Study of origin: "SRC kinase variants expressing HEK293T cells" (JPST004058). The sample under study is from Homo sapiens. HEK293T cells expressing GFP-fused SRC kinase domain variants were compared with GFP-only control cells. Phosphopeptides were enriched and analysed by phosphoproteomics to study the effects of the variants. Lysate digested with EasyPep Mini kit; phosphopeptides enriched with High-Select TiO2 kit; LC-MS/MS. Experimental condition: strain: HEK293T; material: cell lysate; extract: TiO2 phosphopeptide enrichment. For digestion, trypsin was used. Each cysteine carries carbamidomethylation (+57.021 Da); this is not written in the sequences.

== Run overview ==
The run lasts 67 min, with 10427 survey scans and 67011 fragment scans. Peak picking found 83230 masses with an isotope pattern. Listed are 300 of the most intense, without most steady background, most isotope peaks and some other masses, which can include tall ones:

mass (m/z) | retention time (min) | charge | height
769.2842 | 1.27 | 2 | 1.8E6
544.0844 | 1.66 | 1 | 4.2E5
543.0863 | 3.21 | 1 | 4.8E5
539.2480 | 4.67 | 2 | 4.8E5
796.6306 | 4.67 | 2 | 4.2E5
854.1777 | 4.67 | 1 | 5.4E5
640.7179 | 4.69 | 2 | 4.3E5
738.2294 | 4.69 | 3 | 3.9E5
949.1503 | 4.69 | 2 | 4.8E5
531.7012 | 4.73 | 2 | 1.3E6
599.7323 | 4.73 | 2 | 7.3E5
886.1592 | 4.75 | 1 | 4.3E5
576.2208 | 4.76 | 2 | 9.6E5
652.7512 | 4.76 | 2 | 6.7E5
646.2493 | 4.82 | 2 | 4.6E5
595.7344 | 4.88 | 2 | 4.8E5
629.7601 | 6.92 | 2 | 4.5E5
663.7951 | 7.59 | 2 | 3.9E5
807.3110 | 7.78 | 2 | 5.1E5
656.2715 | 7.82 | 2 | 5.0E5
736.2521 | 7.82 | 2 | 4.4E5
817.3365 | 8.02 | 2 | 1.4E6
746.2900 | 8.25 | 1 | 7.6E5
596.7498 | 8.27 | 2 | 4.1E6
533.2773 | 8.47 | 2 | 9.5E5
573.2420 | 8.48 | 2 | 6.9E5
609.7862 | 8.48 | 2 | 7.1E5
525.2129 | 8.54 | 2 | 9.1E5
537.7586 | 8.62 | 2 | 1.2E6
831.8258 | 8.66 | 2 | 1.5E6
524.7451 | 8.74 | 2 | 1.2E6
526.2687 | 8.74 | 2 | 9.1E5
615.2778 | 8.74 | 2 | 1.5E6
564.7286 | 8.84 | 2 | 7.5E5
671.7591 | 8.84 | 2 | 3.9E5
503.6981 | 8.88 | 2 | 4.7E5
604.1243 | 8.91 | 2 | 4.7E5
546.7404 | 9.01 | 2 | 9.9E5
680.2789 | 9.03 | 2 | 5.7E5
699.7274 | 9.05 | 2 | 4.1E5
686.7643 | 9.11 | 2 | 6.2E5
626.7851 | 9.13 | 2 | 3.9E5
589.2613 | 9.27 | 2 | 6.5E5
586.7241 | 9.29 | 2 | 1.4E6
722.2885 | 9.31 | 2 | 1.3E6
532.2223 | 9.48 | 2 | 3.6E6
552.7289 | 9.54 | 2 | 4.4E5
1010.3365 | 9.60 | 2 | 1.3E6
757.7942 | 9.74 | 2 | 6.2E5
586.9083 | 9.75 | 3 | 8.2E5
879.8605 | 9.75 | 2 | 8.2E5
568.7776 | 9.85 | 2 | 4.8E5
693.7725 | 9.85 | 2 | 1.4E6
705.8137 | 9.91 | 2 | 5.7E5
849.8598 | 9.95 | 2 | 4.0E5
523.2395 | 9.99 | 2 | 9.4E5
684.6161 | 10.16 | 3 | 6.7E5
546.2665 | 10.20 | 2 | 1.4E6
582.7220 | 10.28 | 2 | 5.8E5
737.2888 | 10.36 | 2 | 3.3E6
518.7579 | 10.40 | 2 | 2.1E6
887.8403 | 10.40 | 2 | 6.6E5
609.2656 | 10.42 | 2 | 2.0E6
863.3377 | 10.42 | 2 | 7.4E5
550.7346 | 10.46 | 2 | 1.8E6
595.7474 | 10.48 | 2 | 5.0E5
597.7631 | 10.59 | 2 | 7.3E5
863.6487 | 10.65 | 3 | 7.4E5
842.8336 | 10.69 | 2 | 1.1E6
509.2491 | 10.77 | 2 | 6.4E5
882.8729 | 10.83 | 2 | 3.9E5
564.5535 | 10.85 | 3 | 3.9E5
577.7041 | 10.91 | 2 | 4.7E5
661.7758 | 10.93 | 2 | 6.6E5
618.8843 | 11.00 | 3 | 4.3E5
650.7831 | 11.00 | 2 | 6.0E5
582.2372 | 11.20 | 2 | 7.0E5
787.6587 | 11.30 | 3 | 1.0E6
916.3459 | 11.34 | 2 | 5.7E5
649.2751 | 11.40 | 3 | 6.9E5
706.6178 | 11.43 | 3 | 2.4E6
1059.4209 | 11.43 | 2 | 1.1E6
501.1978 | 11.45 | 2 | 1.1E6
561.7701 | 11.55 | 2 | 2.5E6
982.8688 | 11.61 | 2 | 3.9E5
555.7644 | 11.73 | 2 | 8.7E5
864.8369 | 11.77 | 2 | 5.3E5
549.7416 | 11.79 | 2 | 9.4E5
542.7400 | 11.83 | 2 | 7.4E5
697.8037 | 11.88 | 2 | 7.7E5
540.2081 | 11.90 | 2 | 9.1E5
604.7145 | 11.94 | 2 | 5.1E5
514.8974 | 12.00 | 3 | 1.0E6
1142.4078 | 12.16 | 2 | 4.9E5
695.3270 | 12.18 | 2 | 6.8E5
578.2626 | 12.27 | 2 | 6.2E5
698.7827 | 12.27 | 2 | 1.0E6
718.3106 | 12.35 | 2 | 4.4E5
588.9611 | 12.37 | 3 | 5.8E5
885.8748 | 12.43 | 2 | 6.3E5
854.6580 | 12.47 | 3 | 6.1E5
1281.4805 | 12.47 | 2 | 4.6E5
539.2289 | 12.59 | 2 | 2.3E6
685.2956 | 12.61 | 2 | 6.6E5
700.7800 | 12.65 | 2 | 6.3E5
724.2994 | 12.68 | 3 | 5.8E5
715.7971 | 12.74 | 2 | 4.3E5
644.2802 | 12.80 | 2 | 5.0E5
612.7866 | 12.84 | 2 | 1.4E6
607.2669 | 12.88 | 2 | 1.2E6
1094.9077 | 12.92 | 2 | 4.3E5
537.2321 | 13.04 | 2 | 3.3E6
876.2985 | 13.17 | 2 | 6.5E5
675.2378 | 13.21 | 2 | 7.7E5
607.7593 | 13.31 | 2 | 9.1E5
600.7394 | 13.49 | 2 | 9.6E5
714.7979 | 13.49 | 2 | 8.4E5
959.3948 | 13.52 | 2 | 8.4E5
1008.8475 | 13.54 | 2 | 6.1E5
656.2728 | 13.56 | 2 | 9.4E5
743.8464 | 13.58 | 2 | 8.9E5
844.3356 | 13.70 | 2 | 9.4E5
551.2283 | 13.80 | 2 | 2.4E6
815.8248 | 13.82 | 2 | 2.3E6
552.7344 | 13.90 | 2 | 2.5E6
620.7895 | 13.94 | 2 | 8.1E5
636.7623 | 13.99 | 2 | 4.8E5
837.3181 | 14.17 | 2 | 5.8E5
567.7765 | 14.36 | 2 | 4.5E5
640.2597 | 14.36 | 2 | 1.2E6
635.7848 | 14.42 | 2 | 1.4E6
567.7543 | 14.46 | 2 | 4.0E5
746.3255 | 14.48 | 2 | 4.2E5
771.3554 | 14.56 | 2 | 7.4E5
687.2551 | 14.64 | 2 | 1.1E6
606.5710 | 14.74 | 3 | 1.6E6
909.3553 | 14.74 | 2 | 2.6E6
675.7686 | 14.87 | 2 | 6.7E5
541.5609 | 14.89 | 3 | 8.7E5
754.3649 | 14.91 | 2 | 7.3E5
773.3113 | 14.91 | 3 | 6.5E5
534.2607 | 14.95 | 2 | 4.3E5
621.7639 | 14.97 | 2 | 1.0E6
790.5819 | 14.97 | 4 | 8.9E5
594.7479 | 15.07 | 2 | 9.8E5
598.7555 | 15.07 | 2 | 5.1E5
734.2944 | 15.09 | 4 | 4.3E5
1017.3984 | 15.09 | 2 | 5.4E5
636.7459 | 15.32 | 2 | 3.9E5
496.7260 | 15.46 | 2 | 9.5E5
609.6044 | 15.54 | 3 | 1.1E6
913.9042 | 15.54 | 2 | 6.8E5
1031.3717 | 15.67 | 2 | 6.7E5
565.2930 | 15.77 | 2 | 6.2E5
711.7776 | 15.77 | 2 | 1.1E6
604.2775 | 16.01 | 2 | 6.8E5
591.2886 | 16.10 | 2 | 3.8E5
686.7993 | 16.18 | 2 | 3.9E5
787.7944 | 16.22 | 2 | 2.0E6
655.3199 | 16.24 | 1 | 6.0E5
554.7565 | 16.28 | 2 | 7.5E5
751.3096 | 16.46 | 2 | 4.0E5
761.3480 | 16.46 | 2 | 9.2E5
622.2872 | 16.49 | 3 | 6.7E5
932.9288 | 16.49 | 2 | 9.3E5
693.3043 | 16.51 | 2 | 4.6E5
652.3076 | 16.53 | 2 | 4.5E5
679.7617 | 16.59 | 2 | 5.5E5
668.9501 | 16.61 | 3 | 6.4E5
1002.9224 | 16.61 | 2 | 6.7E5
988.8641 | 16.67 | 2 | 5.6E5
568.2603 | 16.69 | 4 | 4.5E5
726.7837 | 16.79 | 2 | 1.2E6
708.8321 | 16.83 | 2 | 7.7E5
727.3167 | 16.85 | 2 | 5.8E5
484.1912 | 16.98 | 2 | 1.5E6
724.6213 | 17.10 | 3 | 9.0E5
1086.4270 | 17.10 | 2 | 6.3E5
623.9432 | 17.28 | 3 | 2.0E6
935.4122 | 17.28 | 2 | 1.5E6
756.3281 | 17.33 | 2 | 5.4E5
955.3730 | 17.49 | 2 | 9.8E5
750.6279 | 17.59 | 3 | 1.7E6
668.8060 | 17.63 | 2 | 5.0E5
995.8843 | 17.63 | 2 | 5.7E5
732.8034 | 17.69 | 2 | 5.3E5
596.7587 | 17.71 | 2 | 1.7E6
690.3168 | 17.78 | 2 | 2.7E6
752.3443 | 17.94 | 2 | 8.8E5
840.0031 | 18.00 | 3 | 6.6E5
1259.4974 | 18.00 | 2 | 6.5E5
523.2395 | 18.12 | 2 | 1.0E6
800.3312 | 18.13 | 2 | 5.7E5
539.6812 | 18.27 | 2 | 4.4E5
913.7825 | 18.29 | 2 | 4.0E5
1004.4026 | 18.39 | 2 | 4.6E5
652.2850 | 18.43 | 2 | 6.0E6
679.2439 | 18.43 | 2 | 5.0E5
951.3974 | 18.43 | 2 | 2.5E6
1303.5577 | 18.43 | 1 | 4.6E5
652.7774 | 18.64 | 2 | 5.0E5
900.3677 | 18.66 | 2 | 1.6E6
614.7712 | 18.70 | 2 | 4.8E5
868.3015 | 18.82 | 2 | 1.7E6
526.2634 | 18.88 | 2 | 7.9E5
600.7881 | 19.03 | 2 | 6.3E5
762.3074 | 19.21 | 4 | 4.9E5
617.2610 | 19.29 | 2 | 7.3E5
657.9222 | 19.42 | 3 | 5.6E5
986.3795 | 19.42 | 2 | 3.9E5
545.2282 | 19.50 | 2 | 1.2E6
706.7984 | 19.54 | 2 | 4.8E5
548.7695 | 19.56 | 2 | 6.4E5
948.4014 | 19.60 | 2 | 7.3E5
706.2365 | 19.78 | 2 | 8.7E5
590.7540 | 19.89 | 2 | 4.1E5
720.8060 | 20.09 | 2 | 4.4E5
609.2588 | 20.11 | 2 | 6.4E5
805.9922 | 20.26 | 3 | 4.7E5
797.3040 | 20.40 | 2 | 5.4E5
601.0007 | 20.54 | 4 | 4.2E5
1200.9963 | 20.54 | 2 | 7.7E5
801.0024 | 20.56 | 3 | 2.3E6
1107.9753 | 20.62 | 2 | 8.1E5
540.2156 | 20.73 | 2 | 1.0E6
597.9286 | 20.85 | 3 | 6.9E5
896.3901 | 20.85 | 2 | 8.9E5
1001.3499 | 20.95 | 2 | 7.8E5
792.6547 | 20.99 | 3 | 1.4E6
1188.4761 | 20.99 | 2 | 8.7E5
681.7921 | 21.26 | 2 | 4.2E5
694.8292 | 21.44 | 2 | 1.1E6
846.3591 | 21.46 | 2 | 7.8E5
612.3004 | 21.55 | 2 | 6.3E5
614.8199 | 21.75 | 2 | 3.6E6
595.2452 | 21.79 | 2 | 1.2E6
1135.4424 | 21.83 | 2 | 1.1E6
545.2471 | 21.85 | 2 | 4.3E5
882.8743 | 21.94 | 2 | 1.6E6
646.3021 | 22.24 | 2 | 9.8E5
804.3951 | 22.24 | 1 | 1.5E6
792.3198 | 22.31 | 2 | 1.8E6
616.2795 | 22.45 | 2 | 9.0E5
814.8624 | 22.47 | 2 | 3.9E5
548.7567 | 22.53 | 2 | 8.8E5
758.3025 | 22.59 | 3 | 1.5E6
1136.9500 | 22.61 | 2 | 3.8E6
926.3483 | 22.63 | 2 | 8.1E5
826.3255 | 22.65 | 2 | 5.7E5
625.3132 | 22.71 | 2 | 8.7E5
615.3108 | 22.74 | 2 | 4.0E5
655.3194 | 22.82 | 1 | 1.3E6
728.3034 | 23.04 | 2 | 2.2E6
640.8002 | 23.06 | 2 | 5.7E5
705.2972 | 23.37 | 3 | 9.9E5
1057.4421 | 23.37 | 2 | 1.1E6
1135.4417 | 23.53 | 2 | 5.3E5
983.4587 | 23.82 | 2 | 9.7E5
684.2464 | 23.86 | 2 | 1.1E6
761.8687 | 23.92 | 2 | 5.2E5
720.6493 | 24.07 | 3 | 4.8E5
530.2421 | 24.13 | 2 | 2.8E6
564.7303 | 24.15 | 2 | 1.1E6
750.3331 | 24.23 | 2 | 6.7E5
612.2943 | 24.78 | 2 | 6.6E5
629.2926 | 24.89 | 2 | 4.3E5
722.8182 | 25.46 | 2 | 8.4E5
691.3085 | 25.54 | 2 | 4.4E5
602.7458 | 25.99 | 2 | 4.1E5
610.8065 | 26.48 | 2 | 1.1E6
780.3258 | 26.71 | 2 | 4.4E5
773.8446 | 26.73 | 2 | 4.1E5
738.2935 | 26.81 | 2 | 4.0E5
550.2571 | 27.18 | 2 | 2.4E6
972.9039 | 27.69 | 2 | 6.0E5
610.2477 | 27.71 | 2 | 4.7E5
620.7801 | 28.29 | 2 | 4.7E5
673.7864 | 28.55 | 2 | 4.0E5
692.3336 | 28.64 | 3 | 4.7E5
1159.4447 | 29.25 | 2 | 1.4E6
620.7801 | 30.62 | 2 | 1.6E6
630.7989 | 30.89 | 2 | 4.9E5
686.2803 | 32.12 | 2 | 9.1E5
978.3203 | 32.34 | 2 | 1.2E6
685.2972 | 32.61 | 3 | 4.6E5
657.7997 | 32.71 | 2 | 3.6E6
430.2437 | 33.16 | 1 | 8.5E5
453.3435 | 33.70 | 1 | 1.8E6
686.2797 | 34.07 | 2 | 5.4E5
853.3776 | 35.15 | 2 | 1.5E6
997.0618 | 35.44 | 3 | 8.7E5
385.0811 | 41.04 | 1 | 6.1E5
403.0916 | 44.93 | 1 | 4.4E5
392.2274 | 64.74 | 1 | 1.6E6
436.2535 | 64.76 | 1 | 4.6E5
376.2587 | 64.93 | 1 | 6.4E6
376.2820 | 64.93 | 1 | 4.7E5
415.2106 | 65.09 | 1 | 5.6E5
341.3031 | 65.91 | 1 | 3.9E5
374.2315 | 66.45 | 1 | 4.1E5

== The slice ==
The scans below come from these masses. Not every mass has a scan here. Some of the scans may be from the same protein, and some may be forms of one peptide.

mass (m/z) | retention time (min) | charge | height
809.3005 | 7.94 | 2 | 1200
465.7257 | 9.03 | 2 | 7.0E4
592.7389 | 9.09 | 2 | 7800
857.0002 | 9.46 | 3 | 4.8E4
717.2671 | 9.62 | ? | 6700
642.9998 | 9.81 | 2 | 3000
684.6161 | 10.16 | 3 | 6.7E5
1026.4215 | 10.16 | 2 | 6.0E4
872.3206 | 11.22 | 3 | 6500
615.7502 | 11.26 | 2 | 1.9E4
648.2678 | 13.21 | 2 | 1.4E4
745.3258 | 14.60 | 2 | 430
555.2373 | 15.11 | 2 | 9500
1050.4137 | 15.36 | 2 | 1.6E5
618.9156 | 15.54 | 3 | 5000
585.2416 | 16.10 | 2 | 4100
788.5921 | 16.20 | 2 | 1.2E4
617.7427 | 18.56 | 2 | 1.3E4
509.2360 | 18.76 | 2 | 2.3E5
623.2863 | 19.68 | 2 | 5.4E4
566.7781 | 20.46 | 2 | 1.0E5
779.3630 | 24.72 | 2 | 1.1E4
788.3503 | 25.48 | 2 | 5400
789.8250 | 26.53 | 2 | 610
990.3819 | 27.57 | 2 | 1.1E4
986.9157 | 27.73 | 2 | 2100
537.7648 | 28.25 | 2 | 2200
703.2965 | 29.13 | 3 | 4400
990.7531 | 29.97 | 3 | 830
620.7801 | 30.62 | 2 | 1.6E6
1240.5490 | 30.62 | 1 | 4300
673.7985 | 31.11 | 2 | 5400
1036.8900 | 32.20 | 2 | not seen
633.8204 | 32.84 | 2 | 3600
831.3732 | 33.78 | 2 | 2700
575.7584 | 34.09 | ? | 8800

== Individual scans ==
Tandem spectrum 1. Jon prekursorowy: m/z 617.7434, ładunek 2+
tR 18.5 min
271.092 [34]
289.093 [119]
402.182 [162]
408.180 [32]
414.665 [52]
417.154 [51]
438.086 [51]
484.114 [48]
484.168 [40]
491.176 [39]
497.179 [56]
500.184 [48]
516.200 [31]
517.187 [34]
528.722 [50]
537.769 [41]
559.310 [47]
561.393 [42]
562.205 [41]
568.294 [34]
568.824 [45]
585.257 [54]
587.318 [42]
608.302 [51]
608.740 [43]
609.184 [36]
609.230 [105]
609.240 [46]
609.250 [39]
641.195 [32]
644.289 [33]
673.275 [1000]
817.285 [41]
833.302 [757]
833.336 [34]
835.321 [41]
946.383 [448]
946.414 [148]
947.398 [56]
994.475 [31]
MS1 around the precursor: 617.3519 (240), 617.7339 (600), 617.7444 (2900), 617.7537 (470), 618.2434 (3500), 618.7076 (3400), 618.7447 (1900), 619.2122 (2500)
Peptide call: CQICPY(+79.97)ASR (prob. 45%) / CQLCPY(+79.97)ASR (prob. 45%)
The sequence fits with Ile and with Leu.
Annotated peaks (best match): y5 at 673.275 | y6 at 833.302 | y6 2+ at 417.154 | y7 at 946.383 | b2 at 289.093 | b3 at 402.182 | b4 at 562.205 | y8-H2O 2+ at 528.722 | parent-H2O 2+ at 608.740 | parent-NH3 2+ at 609.230 | parent-H2O 2+ isotope at 609.240

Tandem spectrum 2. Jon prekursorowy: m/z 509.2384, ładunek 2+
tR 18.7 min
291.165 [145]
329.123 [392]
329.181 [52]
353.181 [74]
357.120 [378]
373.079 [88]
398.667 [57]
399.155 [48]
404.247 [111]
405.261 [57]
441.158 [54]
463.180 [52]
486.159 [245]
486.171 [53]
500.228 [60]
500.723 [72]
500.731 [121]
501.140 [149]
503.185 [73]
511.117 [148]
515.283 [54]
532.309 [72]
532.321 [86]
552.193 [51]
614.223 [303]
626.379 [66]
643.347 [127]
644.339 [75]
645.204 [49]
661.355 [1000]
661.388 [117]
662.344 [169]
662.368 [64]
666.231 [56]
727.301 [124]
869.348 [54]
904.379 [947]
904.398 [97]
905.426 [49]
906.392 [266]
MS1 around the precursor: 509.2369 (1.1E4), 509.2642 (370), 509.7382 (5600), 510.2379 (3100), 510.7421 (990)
Peptide call: LY(+79.97)EQLSGK (prob. 99%)
Annotated peaks: y3 at 291.165 | y4 at 404.247 | y5 at 532.309 | y6 at 661.355 | y7 at 904.379 | b2 at 357.120 | b3 at 486.159 | b4 at 614.223 | b5 at 727.301 | y5-NH3 at 515.283 | y6-H2O at 643.347 | a2 at 329.123 | parent-H2O 2+ at 500.228 | parent-NH3 2+ at 500.723 | int QLS at 329.181 | int Y(+79.97)E at 373.079 | int Y(+79.97)EQ at 501.140

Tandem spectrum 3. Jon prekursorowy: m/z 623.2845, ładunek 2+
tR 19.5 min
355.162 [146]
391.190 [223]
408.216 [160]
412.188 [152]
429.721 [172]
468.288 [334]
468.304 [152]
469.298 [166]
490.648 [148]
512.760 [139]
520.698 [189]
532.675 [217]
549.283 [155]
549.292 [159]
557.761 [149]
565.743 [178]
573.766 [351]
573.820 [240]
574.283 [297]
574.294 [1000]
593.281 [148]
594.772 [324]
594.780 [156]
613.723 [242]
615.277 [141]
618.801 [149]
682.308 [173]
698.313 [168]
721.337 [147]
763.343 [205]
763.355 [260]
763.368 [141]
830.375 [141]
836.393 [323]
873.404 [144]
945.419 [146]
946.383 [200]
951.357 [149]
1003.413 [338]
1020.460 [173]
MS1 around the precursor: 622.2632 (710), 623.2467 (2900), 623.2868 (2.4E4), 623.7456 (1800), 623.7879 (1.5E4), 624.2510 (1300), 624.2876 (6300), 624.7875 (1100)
Peptide call: NKGS(+79.97)LQFEDK (prob. 25%) / GPAGEAGAS(+79.97)PPVR (prob. 15%)
The evidence is split between these peptides.
Annotated peaks (best match): y3 at 391.190 | y7 at 946.383 | y8 at 1003.413 | parent-H3PO4 2+ at 574.294

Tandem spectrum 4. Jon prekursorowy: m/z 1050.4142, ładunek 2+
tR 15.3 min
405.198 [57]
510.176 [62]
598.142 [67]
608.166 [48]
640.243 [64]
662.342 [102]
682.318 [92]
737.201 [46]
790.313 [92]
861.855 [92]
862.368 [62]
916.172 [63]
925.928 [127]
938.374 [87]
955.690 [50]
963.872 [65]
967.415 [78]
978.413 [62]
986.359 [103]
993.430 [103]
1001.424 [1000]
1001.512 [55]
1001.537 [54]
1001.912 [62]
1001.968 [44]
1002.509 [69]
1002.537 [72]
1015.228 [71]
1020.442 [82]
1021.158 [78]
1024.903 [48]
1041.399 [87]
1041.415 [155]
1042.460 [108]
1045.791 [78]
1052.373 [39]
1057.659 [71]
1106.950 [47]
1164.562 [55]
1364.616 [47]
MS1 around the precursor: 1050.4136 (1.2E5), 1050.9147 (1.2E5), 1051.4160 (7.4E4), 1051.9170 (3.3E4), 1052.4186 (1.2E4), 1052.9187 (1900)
Peptide call: no confident match

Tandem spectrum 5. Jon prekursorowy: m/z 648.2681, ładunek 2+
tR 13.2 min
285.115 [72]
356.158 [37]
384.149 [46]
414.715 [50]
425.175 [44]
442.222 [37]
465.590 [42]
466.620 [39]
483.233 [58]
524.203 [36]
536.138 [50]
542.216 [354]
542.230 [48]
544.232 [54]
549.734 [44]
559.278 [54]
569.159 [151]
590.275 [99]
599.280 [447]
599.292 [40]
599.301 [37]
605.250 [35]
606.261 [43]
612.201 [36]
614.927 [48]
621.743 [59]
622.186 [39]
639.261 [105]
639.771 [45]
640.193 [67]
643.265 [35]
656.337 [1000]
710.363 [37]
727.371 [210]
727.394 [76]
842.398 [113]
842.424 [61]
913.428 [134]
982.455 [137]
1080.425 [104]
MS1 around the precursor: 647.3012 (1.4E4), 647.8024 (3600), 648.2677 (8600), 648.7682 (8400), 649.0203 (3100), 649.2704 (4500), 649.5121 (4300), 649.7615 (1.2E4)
Peptide call: SQS(+79.97)ADAPGPTER (prob. 95%)
Annotated peaks: y5 at 559.278 | y6 at 656.337 | y7 at 727.371 | y8 at 842.398 | y9 at 913.428 | y10 at 1080.425 | b5 at 569.159 | b6 at 640.193 | y10-H3PO4 at 982.455 | b3-H3PO4 at 285.115 | b4-H3PO4 at 356.158 | b6-H3PO4 at 542.216 | b6-H2O at 622.186 | a6 at 612.201 | parent-H3PO4 2+ at 599.280 | parent-H2O 2+ at 639.261

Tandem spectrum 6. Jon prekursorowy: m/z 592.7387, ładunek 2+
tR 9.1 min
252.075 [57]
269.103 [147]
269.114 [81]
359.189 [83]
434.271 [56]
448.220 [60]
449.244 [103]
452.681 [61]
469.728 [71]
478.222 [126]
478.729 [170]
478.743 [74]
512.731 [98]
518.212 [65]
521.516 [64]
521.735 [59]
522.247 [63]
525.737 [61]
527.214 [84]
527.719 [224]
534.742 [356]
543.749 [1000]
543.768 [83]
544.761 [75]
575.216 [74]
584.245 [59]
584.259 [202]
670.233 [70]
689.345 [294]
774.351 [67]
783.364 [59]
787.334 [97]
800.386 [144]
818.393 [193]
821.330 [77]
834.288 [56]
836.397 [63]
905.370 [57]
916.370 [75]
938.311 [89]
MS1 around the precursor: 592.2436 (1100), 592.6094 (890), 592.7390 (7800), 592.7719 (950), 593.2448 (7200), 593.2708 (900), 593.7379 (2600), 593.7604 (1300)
Peptide call: MHEATSAET(+79.97)K (prob. 40%) / MHEATS(+79.97)AETK (prob. 30%) / MHEAT(+79.97)SAETK (prob. 20%)
Localization is not certain.
Annotated peaks (best match): y7 at 787.334 | y8 at 916.370 | y9 2+ at 527.214 | b2 at 269.103 | y3-H3PO4 at 359.189 | y7-H3PO4 at 689.345 | y8-H3PO4 at 818.393 | y9-H3PO4 2+ at 478.222 | y9-H2O 2+ at 518.212 | parent-H3PO4 2+ at 543.749

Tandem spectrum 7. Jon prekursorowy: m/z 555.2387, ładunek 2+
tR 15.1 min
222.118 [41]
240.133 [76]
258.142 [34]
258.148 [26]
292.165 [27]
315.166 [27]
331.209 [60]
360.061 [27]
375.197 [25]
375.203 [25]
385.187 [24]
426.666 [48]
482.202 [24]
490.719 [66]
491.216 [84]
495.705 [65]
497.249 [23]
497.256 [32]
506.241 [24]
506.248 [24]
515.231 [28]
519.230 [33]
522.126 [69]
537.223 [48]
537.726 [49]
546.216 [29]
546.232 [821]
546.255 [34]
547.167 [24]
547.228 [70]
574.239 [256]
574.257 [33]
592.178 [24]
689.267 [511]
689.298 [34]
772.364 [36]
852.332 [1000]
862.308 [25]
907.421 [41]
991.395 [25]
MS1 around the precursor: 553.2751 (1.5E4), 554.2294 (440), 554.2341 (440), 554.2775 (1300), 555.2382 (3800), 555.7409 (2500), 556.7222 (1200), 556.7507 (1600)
Peptide call: EKYDY(+79.97)VGR (prob. 99%)
Annotated peaks: y3 at 331.209 | y4 at 574.239 | y5 at 689.267 | y6 at 852.332 | y6 2+ at 426.666 | y7 2+ at 490.719 | b2 at 258.148 | y7-NH3 2+ at 482.202 | b2-H2O at 240.133 | parent-H3PO4 2+ at 506.248 | parent-H2O 2+ at 546.232 | int KY at 292.165 | int YDY(+79.97) at 522.126

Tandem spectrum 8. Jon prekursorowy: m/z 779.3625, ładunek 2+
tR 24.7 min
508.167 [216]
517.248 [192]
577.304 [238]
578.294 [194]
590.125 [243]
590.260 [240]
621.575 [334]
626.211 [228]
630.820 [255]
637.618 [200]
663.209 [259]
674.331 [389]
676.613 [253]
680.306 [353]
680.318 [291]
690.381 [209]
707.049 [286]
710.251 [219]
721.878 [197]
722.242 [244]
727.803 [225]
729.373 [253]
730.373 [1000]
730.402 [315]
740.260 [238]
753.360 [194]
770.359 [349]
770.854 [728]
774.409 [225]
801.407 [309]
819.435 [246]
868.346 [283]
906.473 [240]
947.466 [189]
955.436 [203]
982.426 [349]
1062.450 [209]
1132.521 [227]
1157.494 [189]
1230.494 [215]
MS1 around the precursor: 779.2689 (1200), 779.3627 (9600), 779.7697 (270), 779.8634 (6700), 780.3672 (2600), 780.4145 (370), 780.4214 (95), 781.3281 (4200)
Peptide call: LSKS(+79.97)DEQLSSLDR (prob. 65%) / LS(+79.97)KSDEQLSSLDR (prob. 20%)
Localization is not certain.
Annotated peaks (best match): y5 at 577.304 | y6 at 690.381 | y8 at 947.466 | b7 at 868.346 | y7-NH3 at 801.407 | parent-H3PO4 2+ at 730.373 | parent-H2O 2+ at 770.359 | parent-NH3 2+ at 770.854

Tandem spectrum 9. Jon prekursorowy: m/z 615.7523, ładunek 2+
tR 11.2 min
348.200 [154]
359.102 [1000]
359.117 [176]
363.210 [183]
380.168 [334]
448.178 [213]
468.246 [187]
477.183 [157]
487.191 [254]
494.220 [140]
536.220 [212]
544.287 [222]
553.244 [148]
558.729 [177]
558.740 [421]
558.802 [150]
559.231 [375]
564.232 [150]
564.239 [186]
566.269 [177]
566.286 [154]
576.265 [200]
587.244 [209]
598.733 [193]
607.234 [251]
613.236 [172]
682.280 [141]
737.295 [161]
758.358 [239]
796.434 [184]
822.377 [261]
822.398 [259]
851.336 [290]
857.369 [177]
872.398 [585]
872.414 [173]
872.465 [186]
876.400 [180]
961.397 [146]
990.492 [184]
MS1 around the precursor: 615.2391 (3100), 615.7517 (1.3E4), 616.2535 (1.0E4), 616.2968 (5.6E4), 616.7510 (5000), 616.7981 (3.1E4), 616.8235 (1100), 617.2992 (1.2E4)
Peptide call: GGHQNSYKPY(+79.97) (prob. 99%)
Annotated peaks: y2 at 359.102 | y3 at 487.191 | y5 at 737.295 | y6 at 851.336 | y8 2+ at 558.729 | y9 2+ at 587.244 | b4 at 380.168 | b5 at 494.220 | b8 at 872.398 | y7-H2O at 961.397 | b5-NH3 at 477.183 | parent-NH3 2+ at 607.234

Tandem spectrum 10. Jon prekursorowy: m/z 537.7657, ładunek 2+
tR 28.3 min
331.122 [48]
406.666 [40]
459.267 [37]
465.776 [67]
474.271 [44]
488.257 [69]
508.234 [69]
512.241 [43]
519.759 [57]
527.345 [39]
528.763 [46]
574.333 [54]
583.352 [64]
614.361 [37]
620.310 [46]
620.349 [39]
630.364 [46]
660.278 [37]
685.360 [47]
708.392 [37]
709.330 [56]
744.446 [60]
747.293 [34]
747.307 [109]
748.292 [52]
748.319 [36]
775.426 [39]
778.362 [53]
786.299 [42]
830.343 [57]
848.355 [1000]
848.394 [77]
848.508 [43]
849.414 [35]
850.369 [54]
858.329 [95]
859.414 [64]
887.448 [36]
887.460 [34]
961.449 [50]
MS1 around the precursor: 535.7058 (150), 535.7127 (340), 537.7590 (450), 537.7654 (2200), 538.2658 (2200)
Peptide call: IITSELY(+79.97)R (prob. 99%)
Annotated peaks: y4 at 660.278 | y5 at 747.307 | y6 at 848.355 | y7 at 961.449 | y6-H2O at 830.343 | parent-H2O 2+ at 528.763

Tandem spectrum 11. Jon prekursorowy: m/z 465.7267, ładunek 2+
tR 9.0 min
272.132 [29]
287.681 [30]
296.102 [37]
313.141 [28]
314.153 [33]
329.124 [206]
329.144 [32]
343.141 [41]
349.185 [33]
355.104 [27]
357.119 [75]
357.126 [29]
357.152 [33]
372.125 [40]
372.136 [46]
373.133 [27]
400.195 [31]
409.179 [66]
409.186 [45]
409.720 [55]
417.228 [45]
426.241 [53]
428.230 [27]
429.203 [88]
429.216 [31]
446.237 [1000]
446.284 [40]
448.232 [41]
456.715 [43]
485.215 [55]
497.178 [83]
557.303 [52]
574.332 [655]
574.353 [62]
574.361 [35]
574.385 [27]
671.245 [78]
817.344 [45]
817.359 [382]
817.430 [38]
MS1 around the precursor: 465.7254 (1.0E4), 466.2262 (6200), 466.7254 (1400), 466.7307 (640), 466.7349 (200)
Peptide call: IY(+79.97)KPSSR (prob. 99%)
Annotated peaks: y3 at 349.185 | y4 at 446.237 | y5 at 574.332 | y6 at 817.359 | y6 2+ at 409.186 | b2 at 357.119 | b3 at 485.215 | y4-H2O at 428.230 | y4-NH3 at 429.216 | y5-NH3 at 557.303 | a2 at 329.124 | parent-H2O 2+ at 456.715

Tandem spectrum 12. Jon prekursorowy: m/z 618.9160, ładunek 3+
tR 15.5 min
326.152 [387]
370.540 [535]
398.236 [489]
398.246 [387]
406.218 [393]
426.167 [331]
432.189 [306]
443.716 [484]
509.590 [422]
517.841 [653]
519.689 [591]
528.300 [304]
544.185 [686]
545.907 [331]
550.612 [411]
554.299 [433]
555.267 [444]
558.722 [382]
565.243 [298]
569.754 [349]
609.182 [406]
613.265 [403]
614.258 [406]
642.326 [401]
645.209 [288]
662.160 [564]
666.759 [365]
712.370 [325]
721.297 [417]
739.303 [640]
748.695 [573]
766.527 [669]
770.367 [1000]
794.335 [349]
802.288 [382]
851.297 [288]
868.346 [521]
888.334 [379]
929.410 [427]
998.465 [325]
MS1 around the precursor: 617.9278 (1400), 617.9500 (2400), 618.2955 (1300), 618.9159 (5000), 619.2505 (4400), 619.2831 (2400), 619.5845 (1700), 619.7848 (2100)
Peptide call: AHS(+79.97)PAEGASVESSS(+79.97)PGPK (prob. 75%) / AHSPAEGAS(+79.97)VESSS(+79.97)PGPK (prob. 15%)
Localization is not certain.
Annotated peaks (best match): y4 at 398.236 | y5 at 565.243 | y7 at 739.303 | y8 at 868.346 | b5 at 544.185 | b9 at 888.334 | b11 2+ at 558.722 | y6-H3PO4 at 554.299 | y7-H2O at 721.297 | y8-H3PO4 at 770.367 | y8-NH3 2+ at 426.167

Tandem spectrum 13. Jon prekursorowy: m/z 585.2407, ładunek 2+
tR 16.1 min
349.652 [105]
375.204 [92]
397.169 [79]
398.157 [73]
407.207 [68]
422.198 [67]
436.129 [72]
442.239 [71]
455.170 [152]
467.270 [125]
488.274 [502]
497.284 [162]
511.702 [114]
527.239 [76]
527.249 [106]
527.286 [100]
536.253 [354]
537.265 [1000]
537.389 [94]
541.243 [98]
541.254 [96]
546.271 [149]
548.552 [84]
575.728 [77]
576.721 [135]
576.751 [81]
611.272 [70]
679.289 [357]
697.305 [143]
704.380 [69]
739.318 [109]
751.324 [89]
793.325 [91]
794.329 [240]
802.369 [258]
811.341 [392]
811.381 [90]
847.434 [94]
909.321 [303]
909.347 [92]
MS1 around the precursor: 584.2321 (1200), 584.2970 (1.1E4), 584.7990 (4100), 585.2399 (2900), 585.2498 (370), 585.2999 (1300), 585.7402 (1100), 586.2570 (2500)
Peptide call: FLNSS(+79.97)NDHR (prob. 70%) / FLNS(+79.97)SNDHR (prob. 30%)
Localization is not certain.
Annotated peaks (best match): y4 at 541.243 | y7 at 909.321 | y7 2+ at 455.170 | y8 2+ at 511.702 | b3 at 375.204 | y6-H3PO4 at 697.305 | y7-H3PO4 at 811.341 | parent-H3PO4 2+ at 536.253 | parent-NH3 2+ at 576.721

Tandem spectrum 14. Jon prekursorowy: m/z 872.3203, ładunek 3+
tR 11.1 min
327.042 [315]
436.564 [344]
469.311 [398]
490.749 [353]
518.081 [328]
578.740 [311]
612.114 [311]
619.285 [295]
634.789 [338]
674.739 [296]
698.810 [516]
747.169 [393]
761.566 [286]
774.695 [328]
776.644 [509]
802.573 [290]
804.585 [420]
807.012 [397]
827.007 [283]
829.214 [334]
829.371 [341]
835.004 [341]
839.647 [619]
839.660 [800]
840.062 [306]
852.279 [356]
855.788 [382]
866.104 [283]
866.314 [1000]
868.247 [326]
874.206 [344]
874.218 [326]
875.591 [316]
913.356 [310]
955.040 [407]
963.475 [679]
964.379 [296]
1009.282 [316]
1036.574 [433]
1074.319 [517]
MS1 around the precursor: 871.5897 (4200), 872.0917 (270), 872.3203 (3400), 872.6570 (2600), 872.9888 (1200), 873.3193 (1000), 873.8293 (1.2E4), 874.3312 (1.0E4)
Peptide call: unidentified

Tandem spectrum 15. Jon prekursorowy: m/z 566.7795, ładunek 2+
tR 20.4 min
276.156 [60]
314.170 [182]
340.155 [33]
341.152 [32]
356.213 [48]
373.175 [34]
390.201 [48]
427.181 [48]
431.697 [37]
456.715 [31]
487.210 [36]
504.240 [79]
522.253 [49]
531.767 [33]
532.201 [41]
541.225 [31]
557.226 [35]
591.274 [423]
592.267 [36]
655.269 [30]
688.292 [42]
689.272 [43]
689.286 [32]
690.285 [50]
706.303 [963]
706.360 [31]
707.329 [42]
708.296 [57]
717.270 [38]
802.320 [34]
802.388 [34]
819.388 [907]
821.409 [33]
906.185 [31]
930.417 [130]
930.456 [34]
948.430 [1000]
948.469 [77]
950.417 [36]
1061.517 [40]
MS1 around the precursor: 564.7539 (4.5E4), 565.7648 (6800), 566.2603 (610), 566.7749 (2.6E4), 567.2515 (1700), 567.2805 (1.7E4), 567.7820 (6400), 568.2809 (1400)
Peptide call: ALELDSNNEK (prob. 99%)
Annotated peaks: y2 at 276.156 | y3 at 390.201 | y4 at 504.240 | y5 at 591.274 | y6 at 706.303 | y7 at 819.388 | y8 at 948.430 | y9 at 1061.517 | b3 at 314.170 | y3-NH3 at 373.175 | y4-NH3 at 487.210 | y6-H2O at 688.292 | y6-NH3 at 689.272 | y8-H2O at 930.417 | y9-H2O 2+ at 522.253

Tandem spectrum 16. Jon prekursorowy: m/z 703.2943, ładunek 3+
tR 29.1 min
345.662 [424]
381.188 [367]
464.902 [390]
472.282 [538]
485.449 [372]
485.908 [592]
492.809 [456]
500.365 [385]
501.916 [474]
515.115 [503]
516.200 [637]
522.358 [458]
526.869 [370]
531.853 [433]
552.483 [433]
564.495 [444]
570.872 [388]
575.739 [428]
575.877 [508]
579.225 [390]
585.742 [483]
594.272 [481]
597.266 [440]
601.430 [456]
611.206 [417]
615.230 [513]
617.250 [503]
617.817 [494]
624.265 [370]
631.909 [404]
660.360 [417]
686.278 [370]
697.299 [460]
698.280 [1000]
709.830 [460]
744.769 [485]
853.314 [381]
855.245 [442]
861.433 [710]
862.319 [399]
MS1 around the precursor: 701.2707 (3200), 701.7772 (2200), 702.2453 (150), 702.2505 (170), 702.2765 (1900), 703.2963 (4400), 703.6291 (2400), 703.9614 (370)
Peptide call: EHSGLS(+79.97)PQDDTNSGMSIPR (prob. 70%) / EHS(+79.97)GLSPQDDTNSGMSIPR (prob. 15%)
Localization is not certain.
Annotated peaks (best match): y4 at 472.282 | y6 at 660.360 | y8 at 861.433 | b9 2+ at 516.200 | b16 2+ at 862.319 | b7-H3PO4 2+ at 345.662 | b11-H2O 2+ at 615.230 | b14-NH3 2+ at 744.769 | b16-H2O 2+ at 853.314 | parent-H2O 3+ at 697.299

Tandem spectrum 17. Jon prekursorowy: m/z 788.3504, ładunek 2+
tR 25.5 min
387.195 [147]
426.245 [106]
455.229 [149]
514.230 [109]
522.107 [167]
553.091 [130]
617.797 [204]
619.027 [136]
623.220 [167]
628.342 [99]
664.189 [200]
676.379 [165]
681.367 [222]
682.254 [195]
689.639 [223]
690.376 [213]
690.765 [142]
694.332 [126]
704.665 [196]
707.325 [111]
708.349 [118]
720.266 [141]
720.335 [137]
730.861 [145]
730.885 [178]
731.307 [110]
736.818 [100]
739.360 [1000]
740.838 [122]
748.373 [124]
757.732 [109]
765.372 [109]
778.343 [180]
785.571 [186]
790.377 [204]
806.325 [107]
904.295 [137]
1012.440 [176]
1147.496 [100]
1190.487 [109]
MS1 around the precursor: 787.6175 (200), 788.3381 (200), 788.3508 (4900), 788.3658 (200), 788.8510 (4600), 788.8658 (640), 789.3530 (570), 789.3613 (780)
Peptide call: TRQPS(+79.97)SS(+79.97)PSSIIR (prob. 25%) / TRQPSS(+79.97)S(+79.97)PSSIIR (prob. 15%) / TRQPS(+79.97)S(+79.97)SPSSIIR (prob. 10%)
Localization is not certain.
Annotated peaks (best match): y10 at 1190.487 | b7 at 904.295 | b6-NH3 at 720.266 | b7-H3PO4 at 806.325 | parent-H3PO4 2+ at 739.360

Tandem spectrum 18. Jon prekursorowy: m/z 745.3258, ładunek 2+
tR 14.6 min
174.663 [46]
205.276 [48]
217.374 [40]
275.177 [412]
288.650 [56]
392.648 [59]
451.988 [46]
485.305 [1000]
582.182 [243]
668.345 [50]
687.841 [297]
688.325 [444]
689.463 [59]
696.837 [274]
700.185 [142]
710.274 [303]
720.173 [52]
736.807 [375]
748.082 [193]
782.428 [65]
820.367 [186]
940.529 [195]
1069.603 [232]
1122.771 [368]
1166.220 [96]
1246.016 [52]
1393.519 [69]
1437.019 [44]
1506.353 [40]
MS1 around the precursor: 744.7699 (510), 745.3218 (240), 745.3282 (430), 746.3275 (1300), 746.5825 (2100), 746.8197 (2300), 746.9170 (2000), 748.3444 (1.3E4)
Peptide call: CYEEKQS(+79.97)PLQK (prob. 90%)
Annotated peaks: y2 at 275.177 | y4 at 485.305 | b4 at 582.182 | b5 at 710.274 | parent-NH3 2+ at 736.807

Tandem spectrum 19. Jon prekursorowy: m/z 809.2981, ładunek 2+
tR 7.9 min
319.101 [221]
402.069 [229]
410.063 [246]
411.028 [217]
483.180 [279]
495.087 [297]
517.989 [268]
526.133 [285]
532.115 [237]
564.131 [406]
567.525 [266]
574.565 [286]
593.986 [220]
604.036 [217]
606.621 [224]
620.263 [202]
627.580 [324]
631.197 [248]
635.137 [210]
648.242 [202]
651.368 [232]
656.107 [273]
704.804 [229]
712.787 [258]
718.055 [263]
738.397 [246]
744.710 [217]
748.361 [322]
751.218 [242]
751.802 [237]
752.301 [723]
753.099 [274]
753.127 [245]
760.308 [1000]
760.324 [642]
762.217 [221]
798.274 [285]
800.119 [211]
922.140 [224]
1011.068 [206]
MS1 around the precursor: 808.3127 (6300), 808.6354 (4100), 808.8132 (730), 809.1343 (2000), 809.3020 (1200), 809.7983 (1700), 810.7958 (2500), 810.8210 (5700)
Peptide call: (-17.03)-QSSS(+79.97)EQCSDGEGRK (prob. 20%) / (-17.03)-QSS(+79.97)SEQCSDGEGRK (prob. 15%) / (-17.03)-QS(+79.97)SSEQCSDGEGRK (prob. 15%) / (-17.03)-QSSSEQCS(+79.97)DGEGRK (prob. 5%)
Localization is not certain.
Annotated peaks (best match): y7 at 748.361 | y13-H3PO4 2+ at 704.804 | b5-H2O at 564.131 | parent-H3PO4 2+ at 760.308

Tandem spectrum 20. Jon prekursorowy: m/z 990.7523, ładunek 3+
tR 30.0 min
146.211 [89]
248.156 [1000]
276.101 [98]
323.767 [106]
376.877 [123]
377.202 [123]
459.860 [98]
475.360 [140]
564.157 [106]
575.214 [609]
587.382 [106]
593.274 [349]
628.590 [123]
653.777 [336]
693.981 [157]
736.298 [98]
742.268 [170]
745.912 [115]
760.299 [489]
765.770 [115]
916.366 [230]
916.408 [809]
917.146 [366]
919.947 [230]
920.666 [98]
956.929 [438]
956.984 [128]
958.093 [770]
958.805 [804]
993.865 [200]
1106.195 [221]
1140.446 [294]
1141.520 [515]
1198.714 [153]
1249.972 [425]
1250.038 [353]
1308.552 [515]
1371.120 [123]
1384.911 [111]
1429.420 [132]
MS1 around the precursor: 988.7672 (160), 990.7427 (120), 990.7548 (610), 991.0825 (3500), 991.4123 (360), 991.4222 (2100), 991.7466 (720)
Peptide call: unassigned

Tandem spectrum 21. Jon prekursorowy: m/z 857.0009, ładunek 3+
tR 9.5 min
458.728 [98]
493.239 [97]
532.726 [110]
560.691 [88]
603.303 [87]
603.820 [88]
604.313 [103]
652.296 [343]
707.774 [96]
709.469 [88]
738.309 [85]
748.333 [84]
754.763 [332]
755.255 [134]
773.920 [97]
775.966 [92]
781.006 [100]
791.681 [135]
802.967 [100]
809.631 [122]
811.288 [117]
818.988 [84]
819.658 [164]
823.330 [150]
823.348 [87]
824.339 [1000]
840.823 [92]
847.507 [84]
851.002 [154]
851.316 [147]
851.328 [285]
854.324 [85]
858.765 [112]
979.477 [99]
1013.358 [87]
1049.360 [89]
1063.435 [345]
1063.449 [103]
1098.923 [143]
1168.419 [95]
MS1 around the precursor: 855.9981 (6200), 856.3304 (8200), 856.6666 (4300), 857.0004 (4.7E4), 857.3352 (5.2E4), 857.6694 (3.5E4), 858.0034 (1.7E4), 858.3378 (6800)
Peptide call: NEEDEGHSNSS(+79.97)PRHSEAAT(+79.97)AQR (prob. 35%) / NEEDEGHSNSS(+79.97)PRHS(+79.97)EAATAQR (prob. 10%) / NEEDEGHS(+79.97)NSSPRHSEAAT(+79.97)AQR (prob. 5%)
Localization is not certain.
Annotated peaks (best match): y11 2+ at 652.296 | y19 2+ at 1098.923 | y20 3+ at 775.966 | b7 at 811.288 | y11-H3PO4 2+ at 603.303 | b11-H3PO4 at 1168.419 | b15-H3PO4 2+ at 823.330 | parent-H3PO4 3+ at 824.339 | parent-H2O 3+ at 851.002 | parent-NH3 3+ at 851.316 | parent-H2O 3+ isotope at 851.328

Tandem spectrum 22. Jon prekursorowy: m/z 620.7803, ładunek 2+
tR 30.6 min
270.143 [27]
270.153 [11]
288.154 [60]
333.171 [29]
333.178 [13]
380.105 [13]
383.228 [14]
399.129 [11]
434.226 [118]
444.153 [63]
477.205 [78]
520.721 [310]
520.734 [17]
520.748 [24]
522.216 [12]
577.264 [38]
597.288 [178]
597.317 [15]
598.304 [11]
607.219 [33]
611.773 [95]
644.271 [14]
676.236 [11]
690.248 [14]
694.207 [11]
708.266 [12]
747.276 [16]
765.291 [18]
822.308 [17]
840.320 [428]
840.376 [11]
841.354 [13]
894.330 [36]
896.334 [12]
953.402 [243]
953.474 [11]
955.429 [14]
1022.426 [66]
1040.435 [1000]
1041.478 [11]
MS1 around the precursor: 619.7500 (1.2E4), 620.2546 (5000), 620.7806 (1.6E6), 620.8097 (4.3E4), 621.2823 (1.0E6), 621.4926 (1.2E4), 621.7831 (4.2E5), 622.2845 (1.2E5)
Peptide call: SISLY(+79.97)YTGEK (prob. 99%)
Annotated peaks: y3 at 333.178 | y4 at 434.226 | y5 at 597.288 | y6 at 840.320 | y7 at 953.402 | y7 2+ at 477.205 | y8 at 1040.435 | y8 2+ at 520.721 | y9 2+ at 577.264 | b3 at 288.154 | b5 at 644.271 | y6-H2O at 822.308 | y8-H2O at 1022.426 | b3-H2O at 270.143 | b4-H2O at 383.228 | parent-H2O 2+ at 611.773 | int SLY(+79.97) at 444.153 | int SLY(+79.97)Y at 607.219

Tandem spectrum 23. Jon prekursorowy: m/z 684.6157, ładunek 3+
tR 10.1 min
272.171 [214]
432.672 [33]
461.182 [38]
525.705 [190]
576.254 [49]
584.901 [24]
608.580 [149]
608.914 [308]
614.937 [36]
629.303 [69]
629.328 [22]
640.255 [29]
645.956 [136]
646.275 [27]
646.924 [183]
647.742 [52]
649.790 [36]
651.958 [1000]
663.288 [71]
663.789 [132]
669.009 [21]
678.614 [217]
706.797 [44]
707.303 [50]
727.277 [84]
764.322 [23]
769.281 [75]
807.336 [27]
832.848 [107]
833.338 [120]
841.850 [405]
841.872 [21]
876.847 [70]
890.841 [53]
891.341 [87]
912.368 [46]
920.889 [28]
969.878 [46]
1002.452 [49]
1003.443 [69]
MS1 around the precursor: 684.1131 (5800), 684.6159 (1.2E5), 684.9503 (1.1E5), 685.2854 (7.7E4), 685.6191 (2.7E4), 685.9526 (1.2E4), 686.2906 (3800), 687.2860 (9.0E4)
Peptide call: IDASKNEEDEGHSNSS(+79.97)PR (prob. 95%)
Annotated peaks: y2 at 272.171 | y5 at 640.255 | y6 at 727.277 | y7 2+ at 432.672 | y8 2+ at 461.182 | y9 2+ at 525.705 | y11 2+ at 647.742 | y13 2+ at 769.281 | y14 2+ at 833.338 | y15 2+ at 876.847 | y15 3+ at 584.901 | y16 2+ at 912.368 | y16 3+ at 608.580 | y17 2+ at 969.878 | y17 3+ at 646.924 | b6 at 629.328 | b9 at 1002.452 | b12 2+ at 663.288 | b13 2+ at 706.797 | b15 2+ at 807.336 | b16 2+ at 890.841 | y6-H3PO4 at 629.303 | y17-H3PO4 2+ at 920.889 | b16-H3PO4 2+ at 841.850 | parent-H3PO4 3+ at 651.958 | parent-H2O 3+ at 678.614 | y16 3+ isotope at 608.914 | b13 2+ isotope at 707.303 | b16 2+ isotope at 891.341

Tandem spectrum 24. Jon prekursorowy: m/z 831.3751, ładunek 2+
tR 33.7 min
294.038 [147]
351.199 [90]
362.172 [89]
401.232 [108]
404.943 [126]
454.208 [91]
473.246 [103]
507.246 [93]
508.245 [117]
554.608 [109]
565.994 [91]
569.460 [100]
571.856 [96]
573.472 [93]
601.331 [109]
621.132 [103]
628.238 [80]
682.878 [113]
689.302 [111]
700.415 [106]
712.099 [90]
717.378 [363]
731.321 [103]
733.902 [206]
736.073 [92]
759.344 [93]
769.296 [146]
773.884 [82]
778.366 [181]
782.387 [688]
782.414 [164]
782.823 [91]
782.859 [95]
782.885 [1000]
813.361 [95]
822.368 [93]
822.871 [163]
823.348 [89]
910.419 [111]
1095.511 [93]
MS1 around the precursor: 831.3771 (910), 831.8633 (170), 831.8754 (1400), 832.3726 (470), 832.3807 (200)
Peptide call: MLRS(+79.97)PIS(+79.97)PLSDASK (prob. 90%)
Annotated peaks: y5 at 507.246 | y7 at 717.378 | b3 at 401.232 | b6 at 778.366 | parent-H3PO4 2+ at 782.387 | parent-H2O 2+ at 822.368 | parent-NH3 2+ at 822.871

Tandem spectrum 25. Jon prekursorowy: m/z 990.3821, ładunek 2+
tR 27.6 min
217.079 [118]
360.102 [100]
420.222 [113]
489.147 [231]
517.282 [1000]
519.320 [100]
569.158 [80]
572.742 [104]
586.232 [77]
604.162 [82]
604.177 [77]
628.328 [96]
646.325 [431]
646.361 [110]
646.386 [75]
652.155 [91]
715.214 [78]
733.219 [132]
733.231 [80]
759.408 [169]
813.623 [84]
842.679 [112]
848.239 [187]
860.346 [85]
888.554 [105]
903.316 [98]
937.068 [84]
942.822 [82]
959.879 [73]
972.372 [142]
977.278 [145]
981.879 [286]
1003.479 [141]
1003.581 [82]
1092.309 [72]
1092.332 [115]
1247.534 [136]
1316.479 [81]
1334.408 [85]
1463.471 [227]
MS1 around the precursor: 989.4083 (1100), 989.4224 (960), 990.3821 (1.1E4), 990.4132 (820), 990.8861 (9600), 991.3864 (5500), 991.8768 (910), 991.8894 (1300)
Peptide call: DEDEDEDEDEIEPAAMK (prob. 99%)
Annotated peaks: y4 at 420.222 | y5 at 517.282 | y6 at 646.325 | y7 at 759.408 | y9 at 1003.479 | y11 at 1247.534 | b3 at 360.102 | b4 at 489.147 | b5 at 604.177 | b6 at 733.219 | b7 at 848.239 | b8 at 977.278 | b9 at 1092.309 | b12 at 1463.471 | b6-H2O at 715.214 | a2 at 217.079 | parent-NH3 2+ at 981.879

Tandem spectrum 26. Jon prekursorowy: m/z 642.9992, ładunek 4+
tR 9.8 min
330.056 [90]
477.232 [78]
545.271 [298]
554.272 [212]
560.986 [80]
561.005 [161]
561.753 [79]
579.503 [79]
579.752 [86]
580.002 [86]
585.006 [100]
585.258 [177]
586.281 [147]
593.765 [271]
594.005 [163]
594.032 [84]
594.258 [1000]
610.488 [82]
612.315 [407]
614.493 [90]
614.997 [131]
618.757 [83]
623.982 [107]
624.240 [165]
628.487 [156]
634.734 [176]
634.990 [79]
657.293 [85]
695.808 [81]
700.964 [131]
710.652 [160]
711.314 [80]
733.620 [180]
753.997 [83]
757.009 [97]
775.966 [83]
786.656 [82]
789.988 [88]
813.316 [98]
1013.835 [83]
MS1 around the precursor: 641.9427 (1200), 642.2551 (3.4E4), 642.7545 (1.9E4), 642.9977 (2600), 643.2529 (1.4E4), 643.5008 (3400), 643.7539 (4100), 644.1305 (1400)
Peptide call: NEEDEGHS(+79.97)NSS(+79.97)PRHSEAATAQR (prob. 40%) / NEEDEGHSNS(+79.97)S(+79.97)PRHSEAATAQR (prob. 15%)
Localization is not certain.
Annotated peaks (best match): y11 2+ at 612.315 | y12 2+ at 695.808 | y20 3+ at 775.966 | y9-NH3 2+ at 477.232

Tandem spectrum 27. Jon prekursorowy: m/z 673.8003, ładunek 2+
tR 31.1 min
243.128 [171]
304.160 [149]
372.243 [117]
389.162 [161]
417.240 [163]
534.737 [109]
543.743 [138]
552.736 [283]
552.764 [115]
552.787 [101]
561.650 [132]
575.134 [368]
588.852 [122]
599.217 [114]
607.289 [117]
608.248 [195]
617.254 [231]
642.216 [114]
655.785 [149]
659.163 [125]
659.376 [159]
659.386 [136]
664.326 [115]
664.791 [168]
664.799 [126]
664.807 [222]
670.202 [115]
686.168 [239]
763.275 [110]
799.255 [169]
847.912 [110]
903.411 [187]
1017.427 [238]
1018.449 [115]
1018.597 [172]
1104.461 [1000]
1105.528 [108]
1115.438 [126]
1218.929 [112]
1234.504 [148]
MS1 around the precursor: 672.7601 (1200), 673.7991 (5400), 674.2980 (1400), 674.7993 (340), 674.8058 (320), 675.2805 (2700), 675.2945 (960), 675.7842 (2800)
Peptide call: LESDY(+79.97)EILER (prob. 99%)
Annotated peaks: y2 at 304.160 | y3 at 417.240 | y5 at 659.376 | y7 at 1017.427 | y8 at 1104.461 | y8 2+ at 552.736 | y9 2+ at 617.254 | y9-H2O 2+ at 608.248 | b5-H2O at 670.202 | b6-H2O at 799.255 | parent-H2O 2+ at 664.791 | int ESDY(+79.97) at 575.134

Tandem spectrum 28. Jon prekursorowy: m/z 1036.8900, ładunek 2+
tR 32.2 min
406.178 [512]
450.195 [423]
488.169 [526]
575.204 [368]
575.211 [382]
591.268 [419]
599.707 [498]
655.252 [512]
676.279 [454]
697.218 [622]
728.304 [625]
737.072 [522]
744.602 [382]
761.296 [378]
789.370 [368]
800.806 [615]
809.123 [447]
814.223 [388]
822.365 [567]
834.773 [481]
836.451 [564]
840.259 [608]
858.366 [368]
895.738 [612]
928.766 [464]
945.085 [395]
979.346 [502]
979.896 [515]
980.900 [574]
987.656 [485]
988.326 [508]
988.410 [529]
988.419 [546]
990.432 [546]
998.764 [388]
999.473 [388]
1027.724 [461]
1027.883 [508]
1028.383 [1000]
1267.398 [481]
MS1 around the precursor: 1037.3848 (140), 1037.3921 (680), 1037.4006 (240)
Peptide call: QTGYGWICQECDSSSS(+79.97)K (prob. 30%) / QTGYGWICQECDSSS(+79.97)SK (prob. 30%) / QTGYGWICQECDSS(+79.97)SSK (prob. 15%) / QTGYGWICQECDS(+79.97)SSSK (prob. 15%)
Localization is not certain.
Annotated peaks (best match): y4 at 488.169 | y5 at 575.204 | y10 at 1267.398 | b4 at 450.195 | b6-NH3 at 676.279 | b7-NH3 at 789.370 | parent-H2O 2+ at 1027.883 | parent-NH3 2+ at 1028.383

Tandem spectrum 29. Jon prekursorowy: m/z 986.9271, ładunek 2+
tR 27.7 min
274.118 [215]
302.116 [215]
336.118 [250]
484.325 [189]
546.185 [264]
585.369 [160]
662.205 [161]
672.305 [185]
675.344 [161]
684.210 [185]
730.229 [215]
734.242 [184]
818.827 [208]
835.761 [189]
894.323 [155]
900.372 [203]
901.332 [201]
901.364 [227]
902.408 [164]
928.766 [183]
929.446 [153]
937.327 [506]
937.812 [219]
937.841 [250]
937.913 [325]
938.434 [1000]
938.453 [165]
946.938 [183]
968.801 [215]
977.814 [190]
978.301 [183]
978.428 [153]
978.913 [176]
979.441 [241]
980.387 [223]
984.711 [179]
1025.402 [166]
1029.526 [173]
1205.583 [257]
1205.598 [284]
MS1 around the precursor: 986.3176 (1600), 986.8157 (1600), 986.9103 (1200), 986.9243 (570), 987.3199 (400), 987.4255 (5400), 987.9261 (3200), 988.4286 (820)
Peptide call: (-17.03)-QVSAESSSSM(+15.99)NS(+79.97)NTPLVR (prob. 25%) / (-17.03)-QVSAESSSS(+79.97)M(+15.99)NSNTPLVR (prob. 10%) / (-17.03)-QVSAESSSSM(+15.99)NSNT(+79.97)PLVR (prob. 10%) / (-17.03)-QVSAESS(+79.97)SSM(+15.99)NSNTPLVR (prob. 5%)
Localization is not certain.
Annotated peaks (best match): y4 at 484.325 | y5 at 585.369 | y9-H3PO4 at 1029.526 | parent-H3PO4 2+ at 937.913

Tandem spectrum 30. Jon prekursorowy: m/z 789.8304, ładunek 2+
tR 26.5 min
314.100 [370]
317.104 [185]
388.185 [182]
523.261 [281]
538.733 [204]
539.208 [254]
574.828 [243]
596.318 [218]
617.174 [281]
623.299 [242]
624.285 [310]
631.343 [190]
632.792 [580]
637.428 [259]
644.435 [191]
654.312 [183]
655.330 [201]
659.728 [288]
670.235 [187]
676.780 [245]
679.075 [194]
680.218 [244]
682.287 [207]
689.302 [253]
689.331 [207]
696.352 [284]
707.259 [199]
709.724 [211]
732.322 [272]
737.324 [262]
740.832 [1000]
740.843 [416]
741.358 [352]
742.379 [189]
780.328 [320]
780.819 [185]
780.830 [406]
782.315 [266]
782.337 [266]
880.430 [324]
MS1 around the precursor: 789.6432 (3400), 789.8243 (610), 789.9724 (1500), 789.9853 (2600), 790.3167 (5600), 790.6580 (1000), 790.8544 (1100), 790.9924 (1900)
Peptide call: SESLS(+79.97)DNATAFSNR (prob. 35%) / SES(+79.97)LSDNATAFSNR (prob. 15%) / S(+79.97)ESLSDNATAFSNR (prob. 10%)
Localization is not certain.
Annotated peaks (best match): y4 at 523.261 | y8 at 880.430 | y12-H3PO4 2+ at 632.792 | parent-H3PO4 2+ at 740.832 | parent-H2O 2+ at 780.819

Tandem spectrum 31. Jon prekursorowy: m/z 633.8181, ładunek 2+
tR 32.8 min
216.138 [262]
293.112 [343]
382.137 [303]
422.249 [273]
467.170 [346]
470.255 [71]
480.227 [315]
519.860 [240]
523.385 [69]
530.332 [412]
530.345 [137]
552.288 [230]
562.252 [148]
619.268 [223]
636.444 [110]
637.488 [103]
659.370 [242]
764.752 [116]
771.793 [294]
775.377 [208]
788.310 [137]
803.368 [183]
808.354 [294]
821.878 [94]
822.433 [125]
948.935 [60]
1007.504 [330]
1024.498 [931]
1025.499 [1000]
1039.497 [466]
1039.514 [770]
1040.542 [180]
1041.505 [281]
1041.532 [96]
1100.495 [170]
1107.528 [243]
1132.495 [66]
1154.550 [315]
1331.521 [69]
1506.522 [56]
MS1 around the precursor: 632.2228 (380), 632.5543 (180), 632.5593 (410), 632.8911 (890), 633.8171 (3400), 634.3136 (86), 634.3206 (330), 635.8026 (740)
Peptide call: LESDYEILER (prob. 90%)
Annotated peaks: y4 at 530.332 | y5 at 659.370 | y6 at 822.433 | y8 at 1024.498 | y8 isotope at 1025.499

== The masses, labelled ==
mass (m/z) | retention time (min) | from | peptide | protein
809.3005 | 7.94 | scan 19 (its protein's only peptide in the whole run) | (-17.03)-QSSS(+79.97)EQCSDGEGRK (only a guess) | TBC1D4, if the peptide is right (rests on one peptide)
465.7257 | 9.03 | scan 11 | IY(+79.97)KPSSR | U2SURP
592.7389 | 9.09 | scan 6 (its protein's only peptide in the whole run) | MHEATSAET(+79.97)K (site uncertain) | USP28 (rests on one peptide)
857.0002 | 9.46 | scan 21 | NEEDEGHSNSS(+79.97)PRHSEAAT(+79.97)AQR (only a guess) | HNRNPD, if the peptide is right
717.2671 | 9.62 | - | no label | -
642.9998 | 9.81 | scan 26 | NEEDEGHS(+79.97)NSS(+79.97)PRHSEAATAQR (only a guess) | HNRNPD, if the peptide is right
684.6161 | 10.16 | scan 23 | IDASKNEEDEGHSNSS(+79.97)PR | HNRNPD
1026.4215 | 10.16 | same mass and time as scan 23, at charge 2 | IDASKNEEDEGHSNSS(+79.97)PR | HNRNPD
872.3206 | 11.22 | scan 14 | no label | -
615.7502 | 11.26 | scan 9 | GGHQNSYKPY(+79.97) | HNRNPD
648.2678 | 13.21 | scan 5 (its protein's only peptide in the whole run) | SQS(+79.97)ADAPGPTER | HOMER3 (rests on one peptide)
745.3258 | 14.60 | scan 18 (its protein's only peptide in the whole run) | CYEEKQS(+79.97)PLQK | COMMD4 (rests on one peptide)
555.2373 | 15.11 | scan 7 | EKYDY(+79.97)VGR | PGRMC2
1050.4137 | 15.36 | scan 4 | no label | -
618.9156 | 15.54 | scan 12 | AHS(+79.97)PAEGASVESSS(+79.97)PGPK (site uncertain) | FLCN
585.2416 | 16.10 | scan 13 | FLNSS(+79.97)NDHR (site uncertain) | ASCC3
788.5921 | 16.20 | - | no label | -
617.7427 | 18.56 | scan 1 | CQICPY(+79.97)ASR (I or L uncertain) | ZFP64
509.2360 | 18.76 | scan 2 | LY(+79.97)EQLSGK | PEBP1
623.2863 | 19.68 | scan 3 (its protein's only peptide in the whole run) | NKGS(+79.97)LQFEDK (only a guess) | CUL5, if the peptide is right (rests on one peptide)
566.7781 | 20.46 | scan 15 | ALELDSNNEK | FKBP4
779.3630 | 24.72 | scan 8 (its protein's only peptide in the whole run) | LSKS(+79.97)DEQLSSLDR (site uncertain) | RAPGEF1 (rests on one peptide)
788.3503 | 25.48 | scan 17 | TRQPS(+79.97)SS(+79.97)PSSIIR (only a guess) | FAM117B, if the peptide is right
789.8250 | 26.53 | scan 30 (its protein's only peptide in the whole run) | SESLS(+79.97)DNATAFSNR (only a guess) | VAMP4, if the peptide is right (rests on one peptide)
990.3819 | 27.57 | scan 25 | DEDEDEDEDEIEPAAMK | NCL
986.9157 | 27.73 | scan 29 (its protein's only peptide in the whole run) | (-17.03)-QVSAESSSSM(+15.99)NS(+79.97)NTPLVR (only a guess) | FGFR2 (or a close relative), if the peptide is right (rests on one peptide)
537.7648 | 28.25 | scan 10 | IITSELY(+79.97)R | EIF2B5
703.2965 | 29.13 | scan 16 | EHSGLS(+79.97)PQDDTNSGMSIPR (site uncertain) | NCOA1
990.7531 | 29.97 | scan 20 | no label | -
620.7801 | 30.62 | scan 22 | SISLY(+79.97)YTGEK | NCL
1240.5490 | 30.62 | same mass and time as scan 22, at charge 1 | SISLY(+79.97)YTGEK | NCL
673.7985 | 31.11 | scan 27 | LESDY(+79.97)EILER | IARS1
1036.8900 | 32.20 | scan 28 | QTGYGWICQECDSSSS(+79.97)K (site uncertain) | PHF14
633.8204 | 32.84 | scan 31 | LESDYEILER | IARS1
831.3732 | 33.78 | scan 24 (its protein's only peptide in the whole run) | MLRS(+79.97)PIS(+79.97)PLSDASK | AFF3 (rests on one peptide)
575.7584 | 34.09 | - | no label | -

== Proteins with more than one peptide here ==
- Scans 9 and 23: 2 peptides of Heterogeneous nuclear ribonucleoprotein D0 (HNRNPD, Q14103). These scans cover residues 68-85 and 346-355 of its 355 residues. Scans 21 and 26 may belong here too.
- Scans 22 and 25: 2 peptides of Nucleolin (NCL, P19338). These scans cover residues 160-176 and 458-467 of its 710 residues.